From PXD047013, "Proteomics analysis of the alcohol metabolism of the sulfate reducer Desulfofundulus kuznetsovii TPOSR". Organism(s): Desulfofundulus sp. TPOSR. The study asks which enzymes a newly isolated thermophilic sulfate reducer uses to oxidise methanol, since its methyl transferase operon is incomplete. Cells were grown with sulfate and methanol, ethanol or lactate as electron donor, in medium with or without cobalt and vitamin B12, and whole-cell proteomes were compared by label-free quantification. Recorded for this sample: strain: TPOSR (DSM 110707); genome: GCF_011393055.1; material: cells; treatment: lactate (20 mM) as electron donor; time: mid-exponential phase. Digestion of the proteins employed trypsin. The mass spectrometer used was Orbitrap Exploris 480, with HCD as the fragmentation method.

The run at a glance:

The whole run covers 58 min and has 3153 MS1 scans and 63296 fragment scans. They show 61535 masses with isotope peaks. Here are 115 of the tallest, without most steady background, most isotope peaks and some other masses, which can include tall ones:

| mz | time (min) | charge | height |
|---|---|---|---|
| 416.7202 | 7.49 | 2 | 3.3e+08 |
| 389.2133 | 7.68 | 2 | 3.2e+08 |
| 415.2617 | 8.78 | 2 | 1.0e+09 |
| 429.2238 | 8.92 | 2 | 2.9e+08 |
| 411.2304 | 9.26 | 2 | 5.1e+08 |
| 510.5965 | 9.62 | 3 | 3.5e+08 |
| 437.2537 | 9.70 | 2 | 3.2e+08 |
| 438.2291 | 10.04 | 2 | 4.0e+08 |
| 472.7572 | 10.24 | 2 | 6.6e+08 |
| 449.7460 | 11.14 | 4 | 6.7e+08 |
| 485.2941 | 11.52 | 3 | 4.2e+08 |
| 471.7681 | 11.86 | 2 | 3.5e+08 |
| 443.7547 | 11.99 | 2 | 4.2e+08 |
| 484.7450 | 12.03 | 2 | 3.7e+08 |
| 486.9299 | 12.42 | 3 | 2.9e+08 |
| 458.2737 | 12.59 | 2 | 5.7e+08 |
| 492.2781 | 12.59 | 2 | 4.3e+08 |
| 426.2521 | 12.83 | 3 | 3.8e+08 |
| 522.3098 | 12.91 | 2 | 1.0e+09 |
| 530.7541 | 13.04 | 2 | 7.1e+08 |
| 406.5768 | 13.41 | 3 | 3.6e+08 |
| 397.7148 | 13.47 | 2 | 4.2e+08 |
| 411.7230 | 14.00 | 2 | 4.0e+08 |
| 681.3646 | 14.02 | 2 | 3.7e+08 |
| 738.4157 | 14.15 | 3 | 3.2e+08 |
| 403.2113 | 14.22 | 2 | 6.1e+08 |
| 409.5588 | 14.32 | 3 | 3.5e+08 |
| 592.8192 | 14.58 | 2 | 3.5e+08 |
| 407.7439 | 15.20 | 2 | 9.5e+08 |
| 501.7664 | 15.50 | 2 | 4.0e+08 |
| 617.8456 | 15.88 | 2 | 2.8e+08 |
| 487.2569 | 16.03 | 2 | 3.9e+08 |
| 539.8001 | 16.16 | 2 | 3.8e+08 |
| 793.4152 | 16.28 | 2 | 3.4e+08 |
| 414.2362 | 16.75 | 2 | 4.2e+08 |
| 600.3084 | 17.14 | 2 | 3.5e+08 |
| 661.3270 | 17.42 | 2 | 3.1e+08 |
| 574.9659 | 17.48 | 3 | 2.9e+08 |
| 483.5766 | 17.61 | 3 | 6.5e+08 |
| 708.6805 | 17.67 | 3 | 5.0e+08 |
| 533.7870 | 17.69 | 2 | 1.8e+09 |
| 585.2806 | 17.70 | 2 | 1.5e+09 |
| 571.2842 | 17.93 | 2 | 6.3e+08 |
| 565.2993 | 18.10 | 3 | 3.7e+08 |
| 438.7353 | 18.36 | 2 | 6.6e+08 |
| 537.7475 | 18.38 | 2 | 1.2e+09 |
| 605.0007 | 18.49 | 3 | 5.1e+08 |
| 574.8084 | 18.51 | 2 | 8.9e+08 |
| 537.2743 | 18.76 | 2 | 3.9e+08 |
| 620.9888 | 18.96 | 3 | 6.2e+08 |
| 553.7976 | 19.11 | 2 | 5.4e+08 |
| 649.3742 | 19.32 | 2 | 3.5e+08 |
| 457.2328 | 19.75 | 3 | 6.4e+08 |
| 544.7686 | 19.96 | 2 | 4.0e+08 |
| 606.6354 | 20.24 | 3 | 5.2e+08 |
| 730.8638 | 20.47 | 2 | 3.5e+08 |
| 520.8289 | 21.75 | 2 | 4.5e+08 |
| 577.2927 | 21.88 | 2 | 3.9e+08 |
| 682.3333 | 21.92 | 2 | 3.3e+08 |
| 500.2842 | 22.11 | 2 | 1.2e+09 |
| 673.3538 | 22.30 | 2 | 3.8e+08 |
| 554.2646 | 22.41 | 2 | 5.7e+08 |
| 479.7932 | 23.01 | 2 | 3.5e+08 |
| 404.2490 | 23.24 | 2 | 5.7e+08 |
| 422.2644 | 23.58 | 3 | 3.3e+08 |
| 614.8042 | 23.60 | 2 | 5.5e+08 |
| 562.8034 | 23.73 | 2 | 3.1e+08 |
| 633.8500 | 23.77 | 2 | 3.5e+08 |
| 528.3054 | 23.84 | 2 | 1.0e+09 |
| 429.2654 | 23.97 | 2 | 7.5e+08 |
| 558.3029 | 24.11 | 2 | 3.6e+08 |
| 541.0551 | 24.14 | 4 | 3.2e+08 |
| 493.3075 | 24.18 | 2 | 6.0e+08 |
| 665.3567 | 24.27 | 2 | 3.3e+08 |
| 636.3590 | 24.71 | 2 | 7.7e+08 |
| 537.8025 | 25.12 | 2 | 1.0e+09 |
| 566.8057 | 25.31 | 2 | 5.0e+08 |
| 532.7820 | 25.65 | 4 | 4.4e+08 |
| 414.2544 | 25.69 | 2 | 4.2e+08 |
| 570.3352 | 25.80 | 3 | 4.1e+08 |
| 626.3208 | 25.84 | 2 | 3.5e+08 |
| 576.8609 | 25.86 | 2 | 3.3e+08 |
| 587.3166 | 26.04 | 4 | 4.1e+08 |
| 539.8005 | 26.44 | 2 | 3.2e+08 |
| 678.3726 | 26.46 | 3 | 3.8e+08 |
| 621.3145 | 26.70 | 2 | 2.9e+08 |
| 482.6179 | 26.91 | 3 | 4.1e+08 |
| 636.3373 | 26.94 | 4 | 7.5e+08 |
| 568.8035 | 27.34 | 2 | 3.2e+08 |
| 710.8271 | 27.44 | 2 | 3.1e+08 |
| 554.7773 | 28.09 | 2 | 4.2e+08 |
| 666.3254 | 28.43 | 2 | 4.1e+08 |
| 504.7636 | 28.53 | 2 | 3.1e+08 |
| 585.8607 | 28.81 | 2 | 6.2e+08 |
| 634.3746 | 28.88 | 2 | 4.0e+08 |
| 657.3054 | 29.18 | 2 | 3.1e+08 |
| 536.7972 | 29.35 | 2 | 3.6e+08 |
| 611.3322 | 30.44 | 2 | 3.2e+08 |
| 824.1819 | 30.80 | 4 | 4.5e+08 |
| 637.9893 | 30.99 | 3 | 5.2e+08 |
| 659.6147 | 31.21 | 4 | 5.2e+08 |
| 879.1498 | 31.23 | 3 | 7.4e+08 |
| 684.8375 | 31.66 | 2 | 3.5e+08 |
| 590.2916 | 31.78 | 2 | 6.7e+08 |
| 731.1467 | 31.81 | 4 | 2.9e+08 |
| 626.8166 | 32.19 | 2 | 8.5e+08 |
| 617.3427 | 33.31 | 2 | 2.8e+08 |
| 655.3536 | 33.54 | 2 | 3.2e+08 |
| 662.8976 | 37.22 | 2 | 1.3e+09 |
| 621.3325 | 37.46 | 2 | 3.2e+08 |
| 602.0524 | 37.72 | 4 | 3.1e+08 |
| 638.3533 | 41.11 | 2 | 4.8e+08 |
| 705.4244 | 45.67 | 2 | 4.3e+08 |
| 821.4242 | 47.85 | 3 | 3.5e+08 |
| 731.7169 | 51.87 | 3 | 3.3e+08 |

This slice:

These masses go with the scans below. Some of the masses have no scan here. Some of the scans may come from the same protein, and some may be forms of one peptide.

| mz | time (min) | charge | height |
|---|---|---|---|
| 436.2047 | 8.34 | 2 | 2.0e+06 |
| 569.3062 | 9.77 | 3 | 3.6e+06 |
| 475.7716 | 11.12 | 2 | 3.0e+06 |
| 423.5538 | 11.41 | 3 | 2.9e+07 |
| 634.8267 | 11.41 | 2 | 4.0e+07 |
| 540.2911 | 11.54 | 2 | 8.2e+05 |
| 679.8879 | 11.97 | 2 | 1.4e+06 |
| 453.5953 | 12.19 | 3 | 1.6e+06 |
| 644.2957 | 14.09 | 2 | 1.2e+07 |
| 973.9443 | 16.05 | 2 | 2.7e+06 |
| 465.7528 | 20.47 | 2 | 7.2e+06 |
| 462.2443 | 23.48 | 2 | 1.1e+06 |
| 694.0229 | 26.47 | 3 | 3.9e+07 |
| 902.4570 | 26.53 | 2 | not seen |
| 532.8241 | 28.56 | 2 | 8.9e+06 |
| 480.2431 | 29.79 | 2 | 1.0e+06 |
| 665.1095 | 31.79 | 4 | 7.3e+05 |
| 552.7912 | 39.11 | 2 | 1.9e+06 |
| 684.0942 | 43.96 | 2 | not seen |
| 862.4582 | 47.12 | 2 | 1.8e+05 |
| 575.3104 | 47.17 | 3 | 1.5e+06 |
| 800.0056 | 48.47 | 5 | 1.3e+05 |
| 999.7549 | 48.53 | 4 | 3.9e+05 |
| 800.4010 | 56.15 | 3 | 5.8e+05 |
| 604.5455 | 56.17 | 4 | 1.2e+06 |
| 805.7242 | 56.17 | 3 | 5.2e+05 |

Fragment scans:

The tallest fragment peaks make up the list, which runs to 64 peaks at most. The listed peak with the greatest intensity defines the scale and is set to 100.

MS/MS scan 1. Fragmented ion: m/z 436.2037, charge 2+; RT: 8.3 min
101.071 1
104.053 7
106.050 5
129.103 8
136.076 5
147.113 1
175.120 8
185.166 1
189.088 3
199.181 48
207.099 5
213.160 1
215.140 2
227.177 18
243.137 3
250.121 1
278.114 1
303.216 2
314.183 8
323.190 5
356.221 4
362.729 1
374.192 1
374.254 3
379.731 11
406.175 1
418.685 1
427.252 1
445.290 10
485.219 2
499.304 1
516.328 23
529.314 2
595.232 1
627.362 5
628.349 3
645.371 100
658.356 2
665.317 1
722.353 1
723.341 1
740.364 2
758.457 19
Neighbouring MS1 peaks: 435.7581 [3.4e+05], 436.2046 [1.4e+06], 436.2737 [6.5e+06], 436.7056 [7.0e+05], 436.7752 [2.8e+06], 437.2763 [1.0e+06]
Candidates:
#1 MKNYQTS	leaning
Identified fragments: imm M = 104.05 | y2 = 207.10 | y1 = 106.05 | imm Y = 136.08 | y2-H2O = 189.09 | y6 = 740.36 | imm Q = 101.07 | y6-NH3 = 723.34 | b3 = 374.19 | b5 = 665.32 | y6-H2O = 722.35 | y5-NH3 = 595.23

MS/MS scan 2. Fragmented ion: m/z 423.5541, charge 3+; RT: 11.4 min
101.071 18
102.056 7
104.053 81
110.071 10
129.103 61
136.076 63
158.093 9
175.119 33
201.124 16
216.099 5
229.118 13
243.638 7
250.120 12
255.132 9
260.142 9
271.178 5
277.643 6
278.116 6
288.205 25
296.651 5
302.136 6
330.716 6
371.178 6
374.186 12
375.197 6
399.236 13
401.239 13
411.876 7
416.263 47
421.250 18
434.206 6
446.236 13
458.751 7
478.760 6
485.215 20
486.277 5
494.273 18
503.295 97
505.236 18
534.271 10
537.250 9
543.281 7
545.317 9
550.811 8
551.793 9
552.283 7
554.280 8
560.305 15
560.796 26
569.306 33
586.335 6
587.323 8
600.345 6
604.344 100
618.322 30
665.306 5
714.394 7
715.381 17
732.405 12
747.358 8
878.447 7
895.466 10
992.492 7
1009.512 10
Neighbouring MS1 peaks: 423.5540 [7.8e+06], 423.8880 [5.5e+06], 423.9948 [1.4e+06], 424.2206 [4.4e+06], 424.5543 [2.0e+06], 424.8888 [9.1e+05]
Candidates:
#1 MKNYQTSQIR	confident
Identified fragments: y5 = 604.34 | y4 = 503.30 | imm M = 104.05 | imm Y = 136.08 | y3 = 416.26 | y9^2 = 569.31 | y1 = 175.12 | y9-NH3^2 = 560.80 | y2 = 288.21 | imm Q = 101.07 | y6-NH3 = 715.38 | y9-H2O^2 = 560.31 | y3-NH3 = 399.24 | b3 = 374.19 | internal-NY-CO = 250.12 | y6 = 732.41 | y8 = 1009.51 | y7 = 895.47 | internal-KNYQ = 534.27 | b4 = 537.25 | y1-NH3 = 158.09 | b2 = 260.14 | y5-NH3 = 587.32 | y7-NH3 = 878.45 | y6-H2O = 714.39 | y4-NH3^2 = 243.64 | y5-H2O = 586.34 | internal-NY = 278.12 | internal-SQ = 216.10 | y2-NH3 = 271.18 | b5 = 665.31

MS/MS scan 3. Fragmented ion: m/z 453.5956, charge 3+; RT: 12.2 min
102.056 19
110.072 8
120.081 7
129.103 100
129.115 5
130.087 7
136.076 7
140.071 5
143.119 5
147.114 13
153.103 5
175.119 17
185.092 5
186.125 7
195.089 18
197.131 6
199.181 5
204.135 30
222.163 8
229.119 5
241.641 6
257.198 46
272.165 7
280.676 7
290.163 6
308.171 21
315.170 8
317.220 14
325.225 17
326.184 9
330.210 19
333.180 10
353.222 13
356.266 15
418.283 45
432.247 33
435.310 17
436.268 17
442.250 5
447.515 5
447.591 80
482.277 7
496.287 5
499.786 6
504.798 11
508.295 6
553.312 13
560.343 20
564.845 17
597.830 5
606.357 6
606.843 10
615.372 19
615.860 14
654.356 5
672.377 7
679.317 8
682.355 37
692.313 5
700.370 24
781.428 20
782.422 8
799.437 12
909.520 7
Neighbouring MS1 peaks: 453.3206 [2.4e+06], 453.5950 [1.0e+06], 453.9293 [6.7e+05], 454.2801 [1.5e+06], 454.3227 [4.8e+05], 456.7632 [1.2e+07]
Candidates:
#1 ETIRAEVKVEGK	confident
Identified fragments: y1-H2O = 129.10 | prec-H2O^3 = 447.59 | b6-H2O = 682.36 | y4 = 432.25 | y2 = 204.14 | b6 = 700.37 | y5 = 560.34 | b7-H2O = 781.43 | y11^2 = 615.37 | a1 = 102.06 | y6^2 = 330.21 | y10^2 = 564.85 | y1 = 147.11 | b5-H2O = 553.31 | b7 = 799.44 | b9-H2O^2 = 504.80 | y3 = 333.18 | b11^2 = 606.84 | b7-NH3 = 782.42 | y3-H2O = 315.17 | y1-NH3 = 130.09 | b4-H2O = 482.28 | y2-H2O = 186.13 | b8-H2O = 909.52 | a6 = 672.38 | y5-NH3^2 = 272.17 | y5^2 = 280.68 | y9^2 = 508.30 | b4-H2O^2 = 241.64 | y9-NH3^2 = 499.79 | y11-H2O^2 = 606.36 | b11-H2O^2 = 597.83 | imm R = 129.12 | internal-EV = 229.12

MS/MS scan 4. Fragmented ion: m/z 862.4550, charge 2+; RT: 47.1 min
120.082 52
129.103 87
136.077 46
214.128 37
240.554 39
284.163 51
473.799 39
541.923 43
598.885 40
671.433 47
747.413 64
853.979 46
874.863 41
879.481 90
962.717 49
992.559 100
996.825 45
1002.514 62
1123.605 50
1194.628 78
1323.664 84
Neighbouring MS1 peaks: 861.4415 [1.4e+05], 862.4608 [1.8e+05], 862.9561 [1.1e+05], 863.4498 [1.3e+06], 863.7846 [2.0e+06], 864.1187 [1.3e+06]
Candidates:
#1 TSLVEAMLFNTGAITR	fairly confident
Identified fragments: y9 = 992.56 | y8 = 879.48 | y12 = 1323.66 | y11 = 1194.63 | imm F = 120.08 | b3-H2O = 284.16 | y10 = 1123.61

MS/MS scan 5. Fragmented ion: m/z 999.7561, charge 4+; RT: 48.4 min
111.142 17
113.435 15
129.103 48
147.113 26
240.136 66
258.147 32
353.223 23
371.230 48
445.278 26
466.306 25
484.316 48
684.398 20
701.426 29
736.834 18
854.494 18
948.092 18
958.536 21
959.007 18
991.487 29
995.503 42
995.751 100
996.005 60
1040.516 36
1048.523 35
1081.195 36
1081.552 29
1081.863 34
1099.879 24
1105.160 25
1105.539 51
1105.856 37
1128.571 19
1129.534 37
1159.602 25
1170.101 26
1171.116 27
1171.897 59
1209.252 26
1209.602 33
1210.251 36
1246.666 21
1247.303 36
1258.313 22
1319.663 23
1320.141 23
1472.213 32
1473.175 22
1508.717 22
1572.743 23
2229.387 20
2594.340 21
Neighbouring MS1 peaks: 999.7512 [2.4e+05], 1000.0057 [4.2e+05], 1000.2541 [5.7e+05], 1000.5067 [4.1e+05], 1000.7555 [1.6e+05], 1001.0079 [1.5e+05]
Candidates:
#1 EKLIEAAVEADDELMMKYLEGEELSSEEIKQGLQK	fairly confident
Identified fragments: prec-NH3^4 M+1 = 995.75 | b2-H2O = 240.14 | prec-NH3^4 M+2 = 996.01 | b3 = 371.23 | b4 = 484.32 | y1-H2O = 129.10 | prec-NH3^4 = 995.50 | y28^3 = 1081.20 | b18^2 = 1040.52 | b2 = 258.15 | y6 = 701.43 | y32^3 = 1209.25 | y4 = 445.28 | y1 = 147.11 | y20^2 = 1170.10 | b4-H2O = 466.31 | b3-H2O = 353.22 | y11 = 1246.67 | b6 = 684.40 | y17^2 = 959.01 | b8 = 854.49

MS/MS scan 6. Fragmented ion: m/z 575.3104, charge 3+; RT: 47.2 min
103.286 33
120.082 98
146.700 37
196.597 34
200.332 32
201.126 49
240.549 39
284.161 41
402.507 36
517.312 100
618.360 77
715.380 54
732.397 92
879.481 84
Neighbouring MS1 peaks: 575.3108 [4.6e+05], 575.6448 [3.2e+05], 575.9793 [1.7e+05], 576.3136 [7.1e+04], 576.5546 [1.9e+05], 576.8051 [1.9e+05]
Candidates:
#1 TSLVEAMLFNTGAITR	fairly confident
Identified fragments: y5 = 517.31 | imm F = 120.08 | y7 = 732.40 | y8 = 879.48 | y6 = 618.36 | y7-NH3 = 715.38 | b3-H2O = 284.16

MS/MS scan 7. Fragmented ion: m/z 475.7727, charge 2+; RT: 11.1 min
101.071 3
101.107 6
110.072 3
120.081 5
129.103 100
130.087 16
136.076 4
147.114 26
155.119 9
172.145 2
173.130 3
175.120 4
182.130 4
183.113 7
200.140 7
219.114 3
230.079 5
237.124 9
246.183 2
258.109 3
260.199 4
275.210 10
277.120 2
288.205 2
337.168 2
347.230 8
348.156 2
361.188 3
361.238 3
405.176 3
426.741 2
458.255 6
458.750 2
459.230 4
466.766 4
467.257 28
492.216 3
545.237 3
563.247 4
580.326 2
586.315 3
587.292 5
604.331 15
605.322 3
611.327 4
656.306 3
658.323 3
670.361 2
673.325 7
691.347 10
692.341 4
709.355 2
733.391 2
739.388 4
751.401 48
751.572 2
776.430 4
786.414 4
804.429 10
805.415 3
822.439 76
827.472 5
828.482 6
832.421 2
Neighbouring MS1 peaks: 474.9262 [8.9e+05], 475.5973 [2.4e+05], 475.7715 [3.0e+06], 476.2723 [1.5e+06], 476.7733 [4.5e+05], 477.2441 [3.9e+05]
Candidates:
#1 KAFEQSIK	confident
Identified fragments: y1-H2O = 129.10 | y7 = 822.44 | y6 = 751.40 | prec-NH3^2 = 467.26 | y1 = 147.11 | y1-NH3 = 130.09 | y5 = 604.33 | b7 = 804.43 | b6 = 691.35 | y3 = 347.23 | b2-NH3 = 183.11 | b2 = 200.14 | a1 = 101.11 | imm F = 120.08 | y2 = 260.20 | b4-NH3 = 459.23 | prec-H2O^2 = 466.77 | b2-H2O = 182.13 | a7 = 776.43 | b7-H2O = 786.41 | imm Q = 101.07 | y7-NH3 = 805.42 | internal-AF = 219.11 | internal-EQ = 258.11 | internal-FEQ = 405.18 | internal-FE = 277.12 | b6-H2O^2 = 337.17 | y6-H2O = 733.39 | internal-AFE = 348.16 | a2 = 172.15

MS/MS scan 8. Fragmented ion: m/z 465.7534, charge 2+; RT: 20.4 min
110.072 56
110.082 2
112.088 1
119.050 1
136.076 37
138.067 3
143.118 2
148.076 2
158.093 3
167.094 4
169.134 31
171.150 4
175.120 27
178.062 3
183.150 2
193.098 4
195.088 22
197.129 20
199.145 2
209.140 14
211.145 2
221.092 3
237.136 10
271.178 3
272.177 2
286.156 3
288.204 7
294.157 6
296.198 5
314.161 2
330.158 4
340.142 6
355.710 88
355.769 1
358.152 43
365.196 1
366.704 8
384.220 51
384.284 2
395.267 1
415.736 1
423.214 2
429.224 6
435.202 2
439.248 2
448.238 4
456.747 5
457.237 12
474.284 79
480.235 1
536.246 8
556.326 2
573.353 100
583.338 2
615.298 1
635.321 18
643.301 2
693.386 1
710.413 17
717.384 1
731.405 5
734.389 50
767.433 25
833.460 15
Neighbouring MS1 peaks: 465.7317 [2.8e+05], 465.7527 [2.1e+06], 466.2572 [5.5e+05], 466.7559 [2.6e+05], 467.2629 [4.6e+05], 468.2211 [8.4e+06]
Candidates:
#1 YGHVWLR	confident
Identified fragments: y4 = 573.35 | y5^2 = 355.71 | y3 = 474.28 | imm H = 110.07 | y6^2 = 384.22 | b3 = 358.15 | imm Y = 136.08 | y1 = 175.12 | y6 = 767.43 | internal-GH = 195.09 | y5 = 710.41 | internal-HV-CO = 209.14 | prec-NH3^2 = 457.24 | internal-HV = 237.14 | y2 = 288.20 | internal-GHV = 294.16 | b3-H2O = 340.14 | prec-H2O^2 = 456.75 | a2 = 193.10 | internal-GH-CO = 167.09 | a3 = 330.16 | y1-NH3 = 158.09 | y2-NH3 = 271.18 | b2 = 221.09 | internal-VW = 286.16 | b5 = 643.30 | y4-NH3 = 556.33 | internal-HVW = 423.21 | imm R-NH3 = 112.09 | y5-NH3 = 693.39 | internal-GHVW = 480.24

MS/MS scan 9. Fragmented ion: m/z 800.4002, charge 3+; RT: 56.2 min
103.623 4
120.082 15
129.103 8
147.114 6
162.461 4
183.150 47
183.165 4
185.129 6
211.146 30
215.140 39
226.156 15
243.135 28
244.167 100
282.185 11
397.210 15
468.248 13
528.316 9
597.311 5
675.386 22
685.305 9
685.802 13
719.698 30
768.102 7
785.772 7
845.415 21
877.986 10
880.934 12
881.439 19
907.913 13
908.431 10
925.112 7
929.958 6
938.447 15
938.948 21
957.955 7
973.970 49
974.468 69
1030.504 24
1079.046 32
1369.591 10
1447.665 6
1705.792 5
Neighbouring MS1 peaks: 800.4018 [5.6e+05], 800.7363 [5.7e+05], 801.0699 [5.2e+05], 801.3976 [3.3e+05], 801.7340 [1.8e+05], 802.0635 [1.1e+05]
Candidates:
#1 LEPLADAPFEFTEEIFGGAVPK, carrying a sodium ion in place of a proton (+21.982 Da) at an undetermined site	tentative
Identified fragments: y2 = 244.17 | y18^2 M+1 = 974.47 | y18^2 = 973.97 | internal-PL-CO = 183.15 | a2 = 215.14 | internal-PL = 211.15 | b2 = 243.14 | y19^2 = 1030.50 | y7 = 675.39 | y17^2 M+1 = 938.95 | y15^2 = 845.42 | y16^2 M+1 = 881.44 | internal-PLAD = 397.21 | y17^2 = 938.45 | y2-H2O = 226.16 | imm F = 120.08 | internal-PLADA = 468.25 | y16^2 = 880.93 | internal-PLA = 282.19 | y6 = 528.32 | y1-H2O = 129.10 | y1 = 147.11 | internal-LA = 185.13

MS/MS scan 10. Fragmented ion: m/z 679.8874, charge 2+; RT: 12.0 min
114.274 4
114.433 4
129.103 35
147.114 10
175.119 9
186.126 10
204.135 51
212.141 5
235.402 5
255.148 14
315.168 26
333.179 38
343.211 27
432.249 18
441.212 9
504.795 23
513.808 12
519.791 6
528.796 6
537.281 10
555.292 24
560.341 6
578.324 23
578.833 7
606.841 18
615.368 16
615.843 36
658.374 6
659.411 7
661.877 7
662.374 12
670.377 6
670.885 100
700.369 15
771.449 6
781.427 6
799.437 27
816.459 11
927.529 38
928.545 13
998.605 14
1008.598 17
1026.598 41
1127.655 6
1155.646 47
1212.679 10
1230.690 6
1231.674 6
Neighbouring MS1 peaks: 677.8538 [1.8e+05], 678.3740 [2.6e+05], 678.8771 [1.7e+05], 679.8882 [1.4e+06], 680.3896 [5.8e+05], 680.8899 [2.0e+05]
Same neutral mass as scan 3, at another charge and at about the same time. Recurring here: that scan's b7, b11^2, y1, y2, y3, y4, y5 and y11^2.
Candidates:
#1 ETIRAEVKVEGK	confident
Identified fragments: prec-H2O^2 = 670.89 | y2 = 204.14 | b10 = 1155.65 | b9 = 1026.60 | b8 = 927.53 | y3 = 333.18 | y1-H2O = 129.10 | b7 = 799.44 | y3-H2O = 315.17 | b9-H2O^2 = 504.80 | b10^2 = 578.32 | b11^2 = 606.84 | y4 = 432.25 | b9-H2O = 1008.60 | y11^2 = 615.37 | b6 = 700.37 | a9 = 998.61 | b9^2 = 513.81 | y1 = 147.11 | y2-H2O = 186.13 | b11 = 1212.68 | y6 = 659.41 | y5 = 560.34 | b7-H2O = 781.43 | a10 = 1127.66

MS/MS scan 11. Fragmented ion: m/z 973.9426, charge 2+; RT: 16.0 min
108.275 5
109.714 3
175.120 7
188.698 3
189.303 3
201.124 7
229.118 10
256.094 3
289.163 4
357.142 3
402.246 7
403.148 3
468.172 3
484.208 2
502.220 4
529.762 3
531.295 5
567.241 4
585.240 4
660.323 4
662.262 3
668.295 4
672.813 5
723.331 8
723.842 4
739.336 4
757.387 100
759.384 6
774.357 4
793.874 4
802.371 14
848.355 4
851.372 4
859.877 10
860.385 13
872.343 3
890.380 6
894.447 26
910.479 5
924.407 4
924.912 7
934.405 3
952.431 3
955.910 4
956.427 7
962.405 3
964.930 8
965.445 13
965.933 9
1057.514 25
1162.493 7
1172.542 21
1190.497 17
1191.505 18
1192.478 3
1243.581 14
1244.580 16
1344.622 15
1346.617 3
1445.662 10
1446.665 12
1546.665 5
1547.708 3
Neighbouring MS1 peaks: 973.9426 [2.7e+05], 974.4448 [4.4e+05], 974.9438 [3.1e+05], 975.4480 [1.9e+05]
Candidates:
#1 VEDGTTTADYHPEEINR	confident
Identified fragments: y6 = 757.39 | y7 = 894.45 | y8 = 1057.51 | y9 = 1172.54 | b11 M+1 = 1191.51 | b11 = 1190.50 | y10 M+1 = 1244.58 | y11 = 1344.62 | y14^2 = 802.37 | y10 = 1243.58 | prec-NH3^2 = 965.45 | y15^2 M+1 = 860.39 | y12 M+1 = 1446.67 | y12 = 1445.66 | b2 = 229.12 | y15^2 = 859.88 | prec-H2O^2 = 964.93 | y12^2 = 723.33 | y3 = 402.25 | y16^2 M+1 = 924.91 | y1 = 175.12 | a2 = 201.12 | b9 = 890.38 | y4 = 531.30 | y11^2 = 672.81 | b5 = 502.22 | y15-NH3^2 = 851.37 | b6-H2O = 585.24 | y16^2 = 924.41 | y5 = 660.32 | y2 = 289.16 | internal-EDGT = 403.15 | b5-H2O = 484.21

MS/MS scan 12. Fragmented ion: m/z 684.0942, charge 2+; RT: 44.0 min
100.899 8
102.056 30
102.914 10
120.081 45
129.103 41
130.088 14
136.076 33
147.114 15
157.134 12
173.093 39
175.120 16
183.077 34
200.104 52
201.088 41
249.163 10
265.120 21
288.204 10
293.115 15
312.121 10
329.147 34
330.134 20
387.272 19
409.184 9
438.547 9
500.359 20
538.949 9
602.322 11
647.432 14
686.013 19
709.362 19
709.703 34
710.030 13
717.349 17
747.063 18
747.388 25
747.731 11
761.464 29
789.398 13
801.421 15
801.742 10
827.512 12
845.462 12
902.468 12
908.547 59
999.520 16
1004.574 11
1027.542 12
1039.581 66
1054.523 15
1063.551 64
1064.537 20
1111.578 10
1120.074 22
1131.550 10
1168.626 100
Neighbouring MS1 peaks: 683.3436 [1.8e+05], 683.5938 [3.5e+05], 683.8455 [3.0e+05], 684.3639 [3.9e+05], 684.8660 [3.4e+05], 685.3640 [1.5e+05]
Candidates: not identified

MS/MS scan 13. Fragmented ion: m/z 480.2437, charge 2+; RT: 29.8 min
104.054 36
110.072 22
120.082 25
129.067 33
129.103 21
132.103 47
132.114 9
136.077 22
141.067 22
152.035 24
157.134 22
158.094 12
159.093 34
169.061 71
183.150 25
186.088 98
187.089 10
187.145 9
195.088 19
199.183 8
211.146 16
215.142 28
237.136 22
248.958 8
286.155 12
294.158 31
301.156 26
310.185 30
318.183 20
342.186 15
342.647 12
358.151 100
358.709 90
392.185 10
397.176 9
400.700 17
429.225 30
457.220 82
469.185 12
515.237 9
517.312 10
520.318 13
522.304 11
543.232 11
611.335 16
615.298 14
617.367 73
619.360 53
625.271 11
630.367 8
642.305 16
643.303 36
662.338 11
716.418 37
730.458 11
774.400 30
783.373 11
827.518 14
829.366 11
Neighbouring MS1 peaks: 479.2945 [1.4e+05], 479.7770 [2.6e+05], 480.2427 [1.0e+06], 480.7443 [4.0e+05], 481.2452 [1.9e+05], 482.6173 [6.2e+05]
Candidates:
#1 GQYGHVWL	confident
Identified fragments: internal-YGH = 358.15 | b2 = 186.09 | internal-YGHV = 457.22 | b2-NH3 = 169.06 | y1 = 132.10 | imm W = 159.09 | internal-GHV = 294.16 | y6 = 774.40 | imm Y = 136.08 | imm H = 110.07 | y2 = 318.18 | b6 = 642.31 | y5 = 611.34 | a2 = 158.09 | b5 = 543.23 | b2 M+1 = 187.09 | a5 = 515.24

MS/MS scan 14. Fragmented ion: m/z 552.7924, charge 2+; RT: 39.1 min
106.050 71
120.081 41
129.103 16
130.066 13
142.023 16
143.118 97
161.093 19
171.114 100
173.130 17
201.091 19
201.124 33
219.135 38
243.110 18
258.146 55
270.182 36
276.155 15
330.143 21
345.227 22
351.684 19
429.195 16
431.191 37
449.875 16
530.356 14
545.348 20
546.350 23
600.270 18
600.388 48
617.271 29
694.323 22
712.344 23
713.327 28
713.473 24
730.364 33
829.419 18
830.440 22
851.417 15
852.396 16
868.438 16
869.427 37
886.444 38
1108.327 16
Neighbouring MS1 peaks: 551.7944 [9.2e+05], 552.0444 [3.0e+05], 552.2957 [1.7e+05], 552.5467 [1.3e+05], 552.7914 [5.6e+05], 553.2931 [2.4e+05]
Candidates:
#1 TSNQWLVGLS	confident
Identified fragments: internal-GL = 171.11 | internal-GL-CO = 143.12 | y1 = 106.05 | y3-H2O = 258.15 | b8 = 886.44 | y2 = 219.14 | b4 = 431.19 | b8-NH3 = 869.43 | internal-LVG = 270.18 | b6 = 730.36 | y2-H2O = 201.12 | b5 = 617.27 | b6-NH3 = 713.33 | b6-H2O = 712.34 | internal-SNQ = 330.14 | a2 = 161.09 | b7 = 829.42 | internal-NQ = 243.11 | b8-H2O = 868.44 | y3 = 276.16

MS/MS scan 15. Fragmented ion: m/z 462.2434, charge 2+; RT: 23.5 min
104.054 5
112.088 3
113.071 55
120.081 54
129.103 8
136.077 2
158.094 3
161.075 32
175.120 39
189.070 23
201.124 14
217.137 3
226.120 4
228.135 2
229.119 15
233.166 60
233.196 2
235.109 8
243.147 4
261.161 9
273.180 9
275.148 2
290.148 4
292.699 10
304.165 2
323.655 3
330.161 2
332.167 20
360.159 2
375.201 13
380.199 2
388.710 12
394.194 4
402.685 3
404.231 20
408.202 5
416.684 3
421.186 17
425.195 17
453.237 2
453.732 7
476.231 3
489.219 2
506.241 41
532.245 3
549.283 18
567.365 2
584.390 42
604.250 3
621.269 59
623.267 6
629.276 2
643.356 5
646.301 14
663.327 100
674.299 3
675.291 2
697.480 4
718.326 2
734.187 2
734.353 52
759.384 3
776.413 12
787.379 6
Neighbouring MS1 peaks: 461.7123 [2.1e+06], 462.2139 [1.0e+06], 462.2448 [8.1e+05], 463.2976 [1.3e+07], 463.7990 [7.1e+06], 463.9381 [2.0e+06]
Candidates:
#1 FINKMDR	confident
Identified fragments: y5 = 663.33 | a2 = 233.17 | imm F = 120.08 | y1 = 175.12 | y5^2 = 332.17 | y4 = 549.28 | y3 = 421.19 | y5-NH3 = 646.30 | b3 = 375.20 | y6 = 776.41 | y6^2 = 388.71 | b2 = 261.16 | prec-NH3^2 = 453.73 | imm M = 104.05 | y2 = 290.15 | b2-H2O = 243.15 | y5-NH3^2 = 323.66 | imm R-NH3 = 112.09 | y6-NH3 = 759.38 | y1-NH3 = 158.09 | internal-IN = 228.14 | y4^2 = 275.15 | y6-NH3^2 = 380.20 | prec-H2O^2 = 453.24

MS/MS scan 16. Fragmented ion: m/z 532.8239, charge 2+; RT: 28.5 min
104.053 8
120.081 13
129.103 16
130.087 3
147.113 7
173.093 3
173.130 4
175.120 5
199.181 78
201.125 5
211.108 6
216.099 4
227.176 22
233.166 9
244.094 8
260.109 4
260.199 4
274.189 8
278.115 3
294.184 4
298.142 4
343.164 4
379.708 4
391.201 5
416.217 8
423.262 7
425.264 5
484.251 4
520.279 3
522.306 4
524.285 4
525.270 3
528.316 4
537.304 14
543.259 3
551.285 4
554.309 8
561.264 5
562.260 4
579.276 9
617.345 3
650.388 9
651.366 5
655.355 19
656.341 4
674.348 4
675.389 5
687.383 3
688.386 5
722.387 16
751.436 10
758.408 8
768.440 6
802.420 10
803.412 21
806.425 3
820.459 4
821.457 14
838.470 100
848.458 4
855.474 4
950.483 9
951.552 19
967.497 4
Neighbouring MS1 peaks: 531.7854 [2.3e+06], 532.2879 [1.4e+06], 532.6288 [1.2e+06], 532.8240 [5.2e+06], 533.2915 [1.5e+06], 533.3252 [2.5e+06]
Candidates:
#1 LLSTINYLK	confident
Identified fragments: y7 = 838.47 | a2 = 199.18 | b2 = 227.18 | y8 = 951.55 | y1-H2O = 129.10 | y4 = 537.30 | y6 = 751.44 | y5 = 650.39 | internal-STIN = 416.22 | y1 = 147.11 | y3 = 423.26 | internal-INY = 391.20 | internal-LS = 201.13 | internal-LS-CO = 173.13 | y2 = 260.20 | y7-H2O = 820.46 | y1-NH3 = 130.09 | internal-NY = 278.12 | y4-NH3 = 520.28

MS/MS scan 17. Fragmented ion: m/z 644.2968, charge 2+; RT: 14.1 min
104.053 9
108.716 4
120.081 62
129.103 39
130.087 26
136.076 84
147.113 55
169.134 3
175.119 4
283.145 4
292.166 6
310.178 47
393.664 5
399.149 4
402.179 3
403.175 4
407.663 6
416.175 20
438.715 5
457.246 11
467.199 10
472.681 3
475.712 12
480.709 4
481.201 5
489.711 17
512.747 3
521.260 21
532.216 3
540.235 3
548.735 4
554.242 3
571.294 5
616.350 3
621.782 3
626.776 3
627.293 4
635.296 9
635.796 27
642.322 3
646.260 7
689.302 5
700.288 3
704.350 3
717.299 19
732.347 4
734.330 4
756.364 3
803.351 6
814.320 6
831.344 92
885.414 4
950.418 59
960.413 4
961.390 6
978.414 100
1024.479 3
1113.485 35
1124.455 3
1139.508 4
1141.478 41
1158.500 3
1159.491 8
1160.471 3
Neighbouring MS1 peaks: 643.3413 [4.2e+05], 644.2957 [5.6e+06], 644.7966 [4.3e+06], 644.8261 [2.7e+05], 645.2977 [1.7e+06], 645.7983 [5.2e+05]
Candidates:
#1 MDRENANFYK	confident
Identified fragments: b8 = 978.41 | b7 = 831.34 | imm Y = 136.08 | imm F = 120.08 | a8 = 950.42 | y1 = 147.11 | y2 = 310.18 | b9 = 1141.48 | y1-H2O = 129.10 | a9 = 1113.49 | y1-NH3 = 130.09 | y8^2 = 521.26 | b7^2 = 416.18 | b6 = 717.30 | b8^2 = 489.71 | y3 = 457.25 | prec-H2O^2 = 635.30 | imm M = 104.05 | b5 = 646.26 | a7 = 803.35 | b7-NH3^2 = 407.66 | b8-NH3 = 961.39 | b7-NH3 = 814.32 | y2-H2O = 292.17 | a6 = 689.30 | b8-NH3^2 = 481.20 | y4 = 571.29 | b3 = 403.18 | y7 = 885.41 | b8-H2O^2 = 480.71 | y9-NH3 = 1139.51 | b8-H2O = 960.41 | y5 = 642.32 | b4 = 532.22 | y6 = 756.36 | y8-NH3^2 = 512.75 | b9-NH3 = 1124.46 | y8-NH3 = 1024.48

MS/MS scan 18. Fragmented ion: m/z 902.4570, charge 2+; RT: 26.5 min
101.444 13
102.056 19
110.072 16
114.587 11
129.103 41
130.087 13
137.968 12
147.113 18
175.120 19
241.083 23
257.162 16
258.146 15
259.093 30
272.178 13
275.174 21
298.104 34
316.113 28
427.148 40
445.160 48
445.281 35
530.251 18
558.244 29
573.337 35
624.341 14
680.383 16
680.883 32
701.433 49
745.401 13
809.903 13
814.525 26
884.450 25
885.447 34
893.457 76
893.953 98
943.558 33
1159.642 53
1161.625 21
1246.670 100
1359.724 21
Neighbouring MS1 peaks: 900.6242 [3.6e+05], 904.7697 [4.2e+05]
Relative to scan 5, this peptide measures about 2192.10 Da lighter. Shared peaks include that scan's y1, y4, y6 and y11.
Candidates:
#1 EGEELSSEEIKQGLQK	confident
Identified fragments: y11 = 1246.67 | prec-NH3^2 = 893.95 | prec-H2O^2 = 893.46 | y10 = 1159.64 | y6 = 701.43 | b4 = 445.16 | y1-H2O = 129.10 | b4-H2O = 427.15 | y4 = 445.28 | y5 = 573.34 | b3-H2O = 298.10 | y8 = 943.56 | internal-EE = 259.09 | b5 = 558.24 | b3 = 316.11 | y7 = 814.53 | internal-EE-H2O = 241.08 | y2 = 275.17 | a1 = 102.06 | a5 = 530.25 | y1 = 147.11 | y12^2 = 680.38 | y2-H2O = 257.16 | y2-NH3 = 258.15 | y1-NH3 = 130.09

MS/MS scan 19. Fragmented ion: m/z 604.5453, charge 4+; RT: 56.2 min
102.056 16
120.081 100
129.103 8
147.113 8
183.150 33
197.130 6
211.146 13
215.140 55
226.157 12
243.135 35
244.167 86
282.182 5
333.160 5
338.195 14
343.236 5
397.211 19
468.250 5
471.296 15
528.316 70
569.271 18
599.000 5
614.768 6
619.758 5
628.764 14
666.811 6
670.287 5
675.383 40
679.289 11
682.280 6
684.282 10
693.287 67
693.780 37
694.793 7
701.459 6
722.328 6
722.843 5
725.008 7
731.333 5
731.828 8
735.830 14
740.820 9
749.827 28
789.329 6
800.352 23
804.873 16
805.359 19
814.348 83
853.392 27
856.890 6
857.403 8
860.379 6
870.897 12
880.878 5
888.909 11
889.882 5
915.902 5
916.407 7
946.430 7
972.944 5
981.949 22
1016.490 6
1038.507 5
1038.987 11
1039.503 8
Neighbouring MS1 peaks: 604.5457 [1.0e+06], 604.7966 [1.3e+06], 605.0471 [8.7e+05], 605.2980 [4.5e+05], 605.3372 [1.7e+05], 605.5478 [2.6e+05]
Candidates:
#1 LEPLADAPFEFTEEIFGGAVPK, carrying a potassium ion in place of a proton (+37.956 Da) at an undetermined site	fairly confident
Identified fragments: imm F = 120.08 | y2 = 244.17 | y6 = 528.32 | a2 = 215.14 | y7 = 675.38 | b2 = 243.14 | internal-PL-CO = 183.15 | y15^2 = 853.39 | y18^2 = 981.95 | internal-PLAD = 397.21 | imm E = 102.06 | y14^2 = 804.87 | y5 = 471.30 | y7^2 = 338.20 | internal-PL = 211.15 | y2-H2O = 226.16 | y16^2 = 888.91 | y13^2 M+1 = 731.83 | y1 = 147.11 | y1-H2O = 129.10 | y17^2 = 946.43 | internal-VP = 197.13 | y13-H2O^2 = 722.33 | y12^2 = 666.81 | y19^2 = 1038.51 | y18-H2O^2 = 972.94 | y3 = 343.24 | internal-PLA = 282.18 | y13^2 = 731.33

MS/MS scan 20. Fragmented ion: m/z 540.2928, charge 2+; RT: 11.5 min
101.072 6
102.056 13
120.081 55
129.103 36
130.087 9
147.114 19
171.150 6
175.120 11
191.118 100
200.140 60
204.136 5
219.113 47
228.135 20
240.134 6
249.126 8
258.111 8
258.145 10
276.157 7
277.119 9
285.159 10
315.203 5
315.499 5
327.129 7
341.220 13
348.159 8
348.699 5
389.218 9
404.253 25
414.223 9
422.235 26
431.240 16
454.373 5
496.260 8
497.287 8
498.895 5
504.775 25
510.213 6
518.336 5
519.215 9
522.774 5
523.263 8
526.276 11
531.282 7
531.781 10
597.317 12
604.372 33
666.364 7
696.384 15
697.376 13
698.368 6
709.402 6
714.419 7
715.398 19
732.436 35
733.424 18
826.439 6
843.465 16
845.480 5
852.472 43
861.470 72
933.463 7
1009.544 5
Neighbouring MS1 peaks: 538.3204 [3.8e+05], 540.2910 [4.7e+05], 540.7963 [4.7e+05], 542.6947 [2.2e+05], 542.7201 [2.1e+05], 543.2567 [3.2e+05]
Candidates:
#1 AFEQSIKEK	confident
Identified fragments: a2 = 191.12 | y7 = 861.47 | imm F = 120.08 | b2 = 219.11 | y1-H2O = 129.10 | y6 = 732.44 | y5 = 604.37 | y7-H2O^2 = 422.24 | y3 = 404.25 | y8^2 = 504.78 | y6-NH3 = 715.40 | y1 = 147.11 | y7-H2O = 843.47 | y7^2 = 431.24 | imm E = 102.06 | prec-NH3^2 = 531.78 | y2-H2O = 258.15 | y1-NH3 = 130.09 | internal-FE = 277.12 | internal-FE-CO = 249.13 | internal-EQ = 258.11 | b3 = 348.16 | y8-NH3^2 = 496.26 | prec-H2O^2 = 531.28 | y6-H2O = 714.42 | b8 = 933.46 | y2 = 276.16 | imm Q = 101.07
Probable co-eluting peptide: NIGVVAHGGAGK [z=2] - y2 = 204.14 | b2 = 228.14 | b3 = 285.16 | y5 = 389.22 | y6 = 526.28 | y7 = 597.32 | y8 = 696.38 | y10 = 852.47

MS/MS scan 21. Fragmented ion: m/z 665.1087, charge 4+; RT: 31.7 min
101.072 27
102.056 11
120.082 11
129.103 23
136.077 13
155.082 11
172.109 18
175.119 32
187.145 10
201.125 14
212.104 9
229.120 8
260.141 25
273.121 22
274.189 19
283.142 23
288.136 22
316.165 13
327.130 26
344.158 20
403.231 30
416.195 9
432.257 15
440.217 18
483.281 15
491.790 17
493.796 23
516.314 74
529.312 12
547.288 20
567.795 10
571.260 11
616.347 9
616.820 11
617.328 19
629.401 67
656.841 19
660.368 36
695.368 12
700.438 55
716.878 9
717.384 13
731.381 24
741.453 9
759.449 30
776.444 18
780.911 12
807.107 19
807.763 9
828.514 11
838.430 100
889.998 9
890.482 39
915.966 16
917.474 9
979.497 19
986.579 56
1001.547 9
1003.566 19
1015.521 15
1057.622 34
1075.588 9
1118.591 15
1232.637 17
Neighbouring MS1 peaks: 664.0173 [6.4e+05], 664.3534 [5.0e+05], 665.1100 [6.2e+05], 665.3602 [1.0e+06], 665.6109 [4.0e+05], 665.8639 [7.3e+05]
Candidates:
#1 TWQGEPLKGHVVEVDPGQALLEVR	confident
Identified fragments: b15^2 = 838.43 | y4 = 516.31 | y5 = 629.40 | y6 = 700.44 | y1 = 175.12 | y3 = 403.23 | imm Q = 101.07 | a2 = 260.14 | b13^2 = 731.38 | internal-PGQ = 283.14 | b2 = 288.14 | b11^2 = 617.33 | b18^2 = 979.50 | y2 = 274.19 | y9^2 = 491.79 | y9-NH3^2 = 483.28 | internal-VE-CO = 201.13 | b14^2 = 780.91 | internal-PG = 155.08 | imm E = 102.06 | b10^2 = 567.80 | b3 = 416.20 | internal-VE = 229.12

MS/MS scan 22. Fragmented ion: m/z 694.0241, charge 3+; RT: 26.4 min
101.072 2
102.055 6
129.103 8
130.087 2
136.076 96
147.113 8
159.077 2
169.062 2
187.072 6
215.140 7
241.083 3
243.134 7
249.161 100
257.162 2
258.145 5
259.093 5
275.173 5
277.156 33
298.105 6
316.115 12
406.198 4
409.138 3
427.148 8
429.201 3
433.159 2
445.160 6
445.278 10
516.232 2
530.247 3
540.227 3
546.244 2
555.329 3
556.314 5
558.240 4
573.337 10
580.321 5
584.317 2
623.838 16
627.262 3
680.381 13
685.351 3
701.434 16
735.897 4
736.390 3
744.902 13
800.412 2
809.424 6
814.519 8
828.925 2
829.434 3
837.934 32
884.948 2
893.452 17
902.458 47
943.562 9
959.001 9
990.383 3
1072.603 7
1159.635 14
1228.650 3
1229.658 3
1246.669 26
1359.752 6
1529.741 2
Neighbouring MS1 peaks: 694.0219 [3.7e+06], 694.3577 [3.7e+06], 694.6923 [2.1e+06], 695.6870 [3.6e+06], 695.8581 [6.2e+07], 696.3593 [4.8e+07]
Compared with scan 18, this peptide measures about 276.15 Da heavier. Recurring here: that scan's y4, y5, y6, y7, y8, y10, y11 and y12^2.
Candidates:
#1 YLEGEELSSEEIKQGLQK	confident
Identified fragments: a2 = 249.16 | imm Y = 136.08 | y16^2 = 902.46 | b2 = 277.16 | y15^2 = 837.93 | y11 = 1246.67 | y16-H2O^2 = 893.45 | y6 = 701.43 | y11^2 = 623.84 | y10 = 1159.64 | y12^2 = 680.38 | y13^2 = 744.90 | internal-EGE = 316.12 | y4 = 445.28 | y5 = 573.34 | y17^2 = 959.00 | y8 = 943.56 | y1-H2O = 129.10 | y7 = 814.52 | y1 = 147.11 | internal-LE = 243.13 | y9 = 1072.60 | internal-LE-CO = 215.14 | imm E = 102.06 | internal-EG = 187.07 | internal-EGEE = 445.16 | y12 = 1359.75 | y14^2 = 809.42 | internal-EGE-H2O = 298.11 | y2-NH3 = 258.15 | y5-NH3 = 556.31 | y2 = 275.17 | y10^2 = 580.32 | internal-EE = 259.09 | b3 = 406.20 | y13-H2O^2 = 735.90 | y11-H2O M+1 = 1229.66 | internal-LEGE = 429.20 | y15-H2O^2 M+1 = 829.43 | internal-EE-H2O = 241.08 | y13-NH3^2 = 736.39 | y11-H2O = 1228.65 | y1-NH3 = 130.09 | y2-H2O = 257.16 | internal-EG-H2O = 169.06 | y14-H2O^2 = 800.41 | internal-SSEE = 433.16 | y15-H2O^2 = 828.93 | imm Q = 101.07 | internal-EG-CO = 159.08

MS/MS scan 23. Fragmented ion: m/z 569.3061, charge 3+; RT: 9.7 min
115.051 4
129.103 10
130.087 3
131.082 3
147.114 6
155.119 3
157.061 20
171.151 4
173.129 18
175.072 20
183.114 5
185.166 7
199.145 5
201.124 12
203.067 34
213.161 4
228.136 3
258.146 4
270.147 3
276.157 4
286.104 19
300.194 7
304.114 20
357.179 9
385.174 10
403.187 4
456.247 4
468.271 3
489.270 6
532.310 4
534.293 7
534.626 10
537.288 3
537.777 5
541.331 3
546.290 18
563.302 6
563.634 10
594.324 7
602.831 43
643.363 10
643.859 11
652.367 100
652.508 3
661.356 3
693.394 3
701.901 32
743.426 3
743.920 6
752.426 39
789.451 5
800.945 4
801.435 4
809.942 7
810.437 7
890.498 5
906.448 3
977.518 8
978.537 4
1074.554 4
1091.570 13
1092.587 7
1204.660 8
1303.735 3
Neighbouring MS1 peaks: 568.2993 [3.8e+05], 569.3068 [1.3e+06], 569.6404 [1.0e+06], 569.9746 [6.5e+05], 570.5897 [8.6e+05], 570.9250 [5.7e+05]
Candidates:
#1 SDTVVLNSTKEKQEK	confident
Identified fragments: y11^2 = 652.37 | y10^2 = 602.83 | y13^2 = 752.43 | b2 = 203.07 | y12^2 = 701.90 | b3 = 304.11 | a2 = 175.07 | b3-H2O = 286.10 | y9^2 = 546.29 | internal-TV-CO = 173.13 | y9 = 1091.57 | internal-TV = 201.12 | y11-NH3^2 = 643.86 | y1-H2O = 129.10 | b4-H2O = 385.17 | prec-NH3^3 = 563.63 | y11-H2O^2 = 643.36 | y10 = 1204.66 | y10-NH3^2 = 594.32 | y14^2 M+1 = 810.44 | internal-TVV = 300.19 | internal-VL-CO = 185.17 | y14^2 = 809.94 | y8^2 = 489.27 | y1 = 147.11 | y13-NH3^2 = 743.92 | prec-H2O^3 = 563.30 | y6 = 789.45 | internal-VV = 199.15 | internal-TV-H2O = 183.11 | y9-NH3^2 = 537.78 | y7 = 890.50 | y14-NH3^2 = 801.44 | y14-H2O^2 = 800.95 | y2 = 276.16 | y9-NH3 = 1074.55 | internal-VL = 213.16 | internal-VV-CO = 171.15 | y4 = 532.31 | b4 = 403.19 | y2-H2O = 258.15 | y9-H2O^2 = 537.29 | y5 = 661.36 | y12-NH3^2 = 693.39 | y11 = 1303.74 | y13-H2O^2 = 743.43 | y1-NH3 = 130.09 | internal-LN = 228.14 | y12^3 = 468.27

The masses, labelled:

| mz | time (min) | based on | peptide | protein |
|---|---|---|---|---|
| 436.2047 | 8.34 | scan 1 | MKNYQTS (uncertain) | Elongation factor G (A0A1M6DGA6), if the peptide is right |
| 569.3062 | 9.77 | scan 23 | SDTVVLNSTKEKQEK | Elongation factor G (A0A1M6DGA6) |
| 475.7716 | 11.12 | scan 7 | KAFEQSIK | Probable membrane transporter protein (A0A1M6AHI6) |
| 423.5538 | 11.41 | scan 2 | MKNYQTSQIR | Elongation factor G (A0A1M6DGA6) |
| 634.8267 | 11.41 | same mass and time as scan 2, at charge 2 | MKNYQTSQIR | Elongation factor G (A0A1M6DGA6) |
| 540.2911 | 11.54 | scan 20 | AFEQSIKEK | Probable membrane transporter protein (A0A1M6AHI6) |
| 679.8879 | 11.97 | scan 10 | ETIRAEVKVEGK | Elongation factor G (A0A1M6DGA6) |
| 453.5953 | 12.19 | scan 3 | ETIRAEVKVEGK | Elongation factor G (A0A1M6DGA6) |
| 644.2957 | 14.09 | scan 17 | MDRENANFYK | Elongation factor G (A0A1M6DGA6) |
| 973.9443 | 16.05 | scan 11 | VEDGTTTADYHPEEINR | Elongation factor G (A0A1M6DGA6) |
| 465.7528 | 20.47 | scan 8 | YGHVWLR | Elongation factor G (A0A1M6DGA6) |
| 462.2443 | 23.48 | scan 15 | FINKMDR | Elongation factor G (A0A1M6DGA6) |
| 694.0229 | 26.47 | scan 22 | YLEGEELSSEEIKQGLQK | Elongation factor G (A0A1M6DGA6) |
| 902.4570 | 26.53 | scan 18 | EGEELSSEEIKQGLQK | Elongation factor G (A0A1M6DGA6) |
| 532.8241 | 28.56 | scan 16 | LLSTINYLK | Probable membrane transporter protein (A0A1M6AHI6) |
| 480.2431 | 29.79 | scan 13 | GQYGHVWL | Elongation factor G (A0A1M6DGA6) |
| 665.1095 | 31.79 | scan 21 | TWQGEPLKGHVVEVDPGQALLEVR | Copper amine oxidase N-terminal domain-containing protein (A0A1M6I0Y8) |
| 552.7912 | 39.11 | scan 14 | TSNQWLVGLS | Probable membrane transporter protein (A0A1M6AHI6) |
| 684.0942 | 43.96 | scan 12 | unknown | - |
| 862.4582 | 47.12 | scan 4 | TSLVEAMLFNTGAITR | Elongation factor G (A0A1M6DGA6) |
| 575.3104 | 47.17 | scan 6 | TSLVEAMLFNTGAITR | Elongation factor G (A0A1M6DGA6) |
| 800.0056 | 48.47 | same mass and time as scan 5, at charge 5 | EKLIEAAVEADDELMMKYLEGEELSSEEIKQGLQK | Elongation factor G (A0A1M6DGA6) |
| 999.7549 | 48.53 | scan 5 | EKLIEAAVEADDELMMKYLEGEELSSEEIKQGLQK | Elongation factor G (A0A1M6DGA6) |
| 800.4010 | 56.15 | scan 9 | LEPLADAPFEFTEEIFGGAVPK with a sodium ion in place of a proton (+21.982 Da) (unlocalised) (only a guess) | Elongation factor G (A0A1M6DGA6), if the peptide is right |
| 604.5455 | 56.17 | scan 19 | LEPLADAPFEFTEEIFGGAVPK, carrying a potassium ion in place of a proton (+37.956 Da) at an undetermined site | Elongation factor G (A0A1M6DGA6) |
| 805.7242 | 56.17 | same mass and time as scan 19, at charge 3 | LEPLADAPFEFTEEIFGGAVPK with a potassium ion in place of a proton (+37.956 Da) (unlocalised) | Elongation factor G (A0A1M6DGA6) |

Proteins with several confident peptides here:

- Scans 2, 3, 4, 5, 6, 8, 10, 11, 13, 15, 17, 18, 19, 22 and 23: 13 peptides of Elongation factor G (SAMN02745219_00901, A0A1M6DGA6, Desulfofundulus thermosubterraneus). These scans cover residues 1-10, 23-38, 42-58, 132-145, 208-242, 313-327, 460-471 and 480-510 of its 673 residues. Scans 1 and 9 may belong here too.
- Scans 7, 14, 16 and 20: 4 peptides of Probable membrane transporter protein (SAMN02745219_00146, A0A1M6AHI6, Desulfofundulus thermosubterraneus). These scans cover residues 147-156, 158-166 and 237-246 of its 403 residues.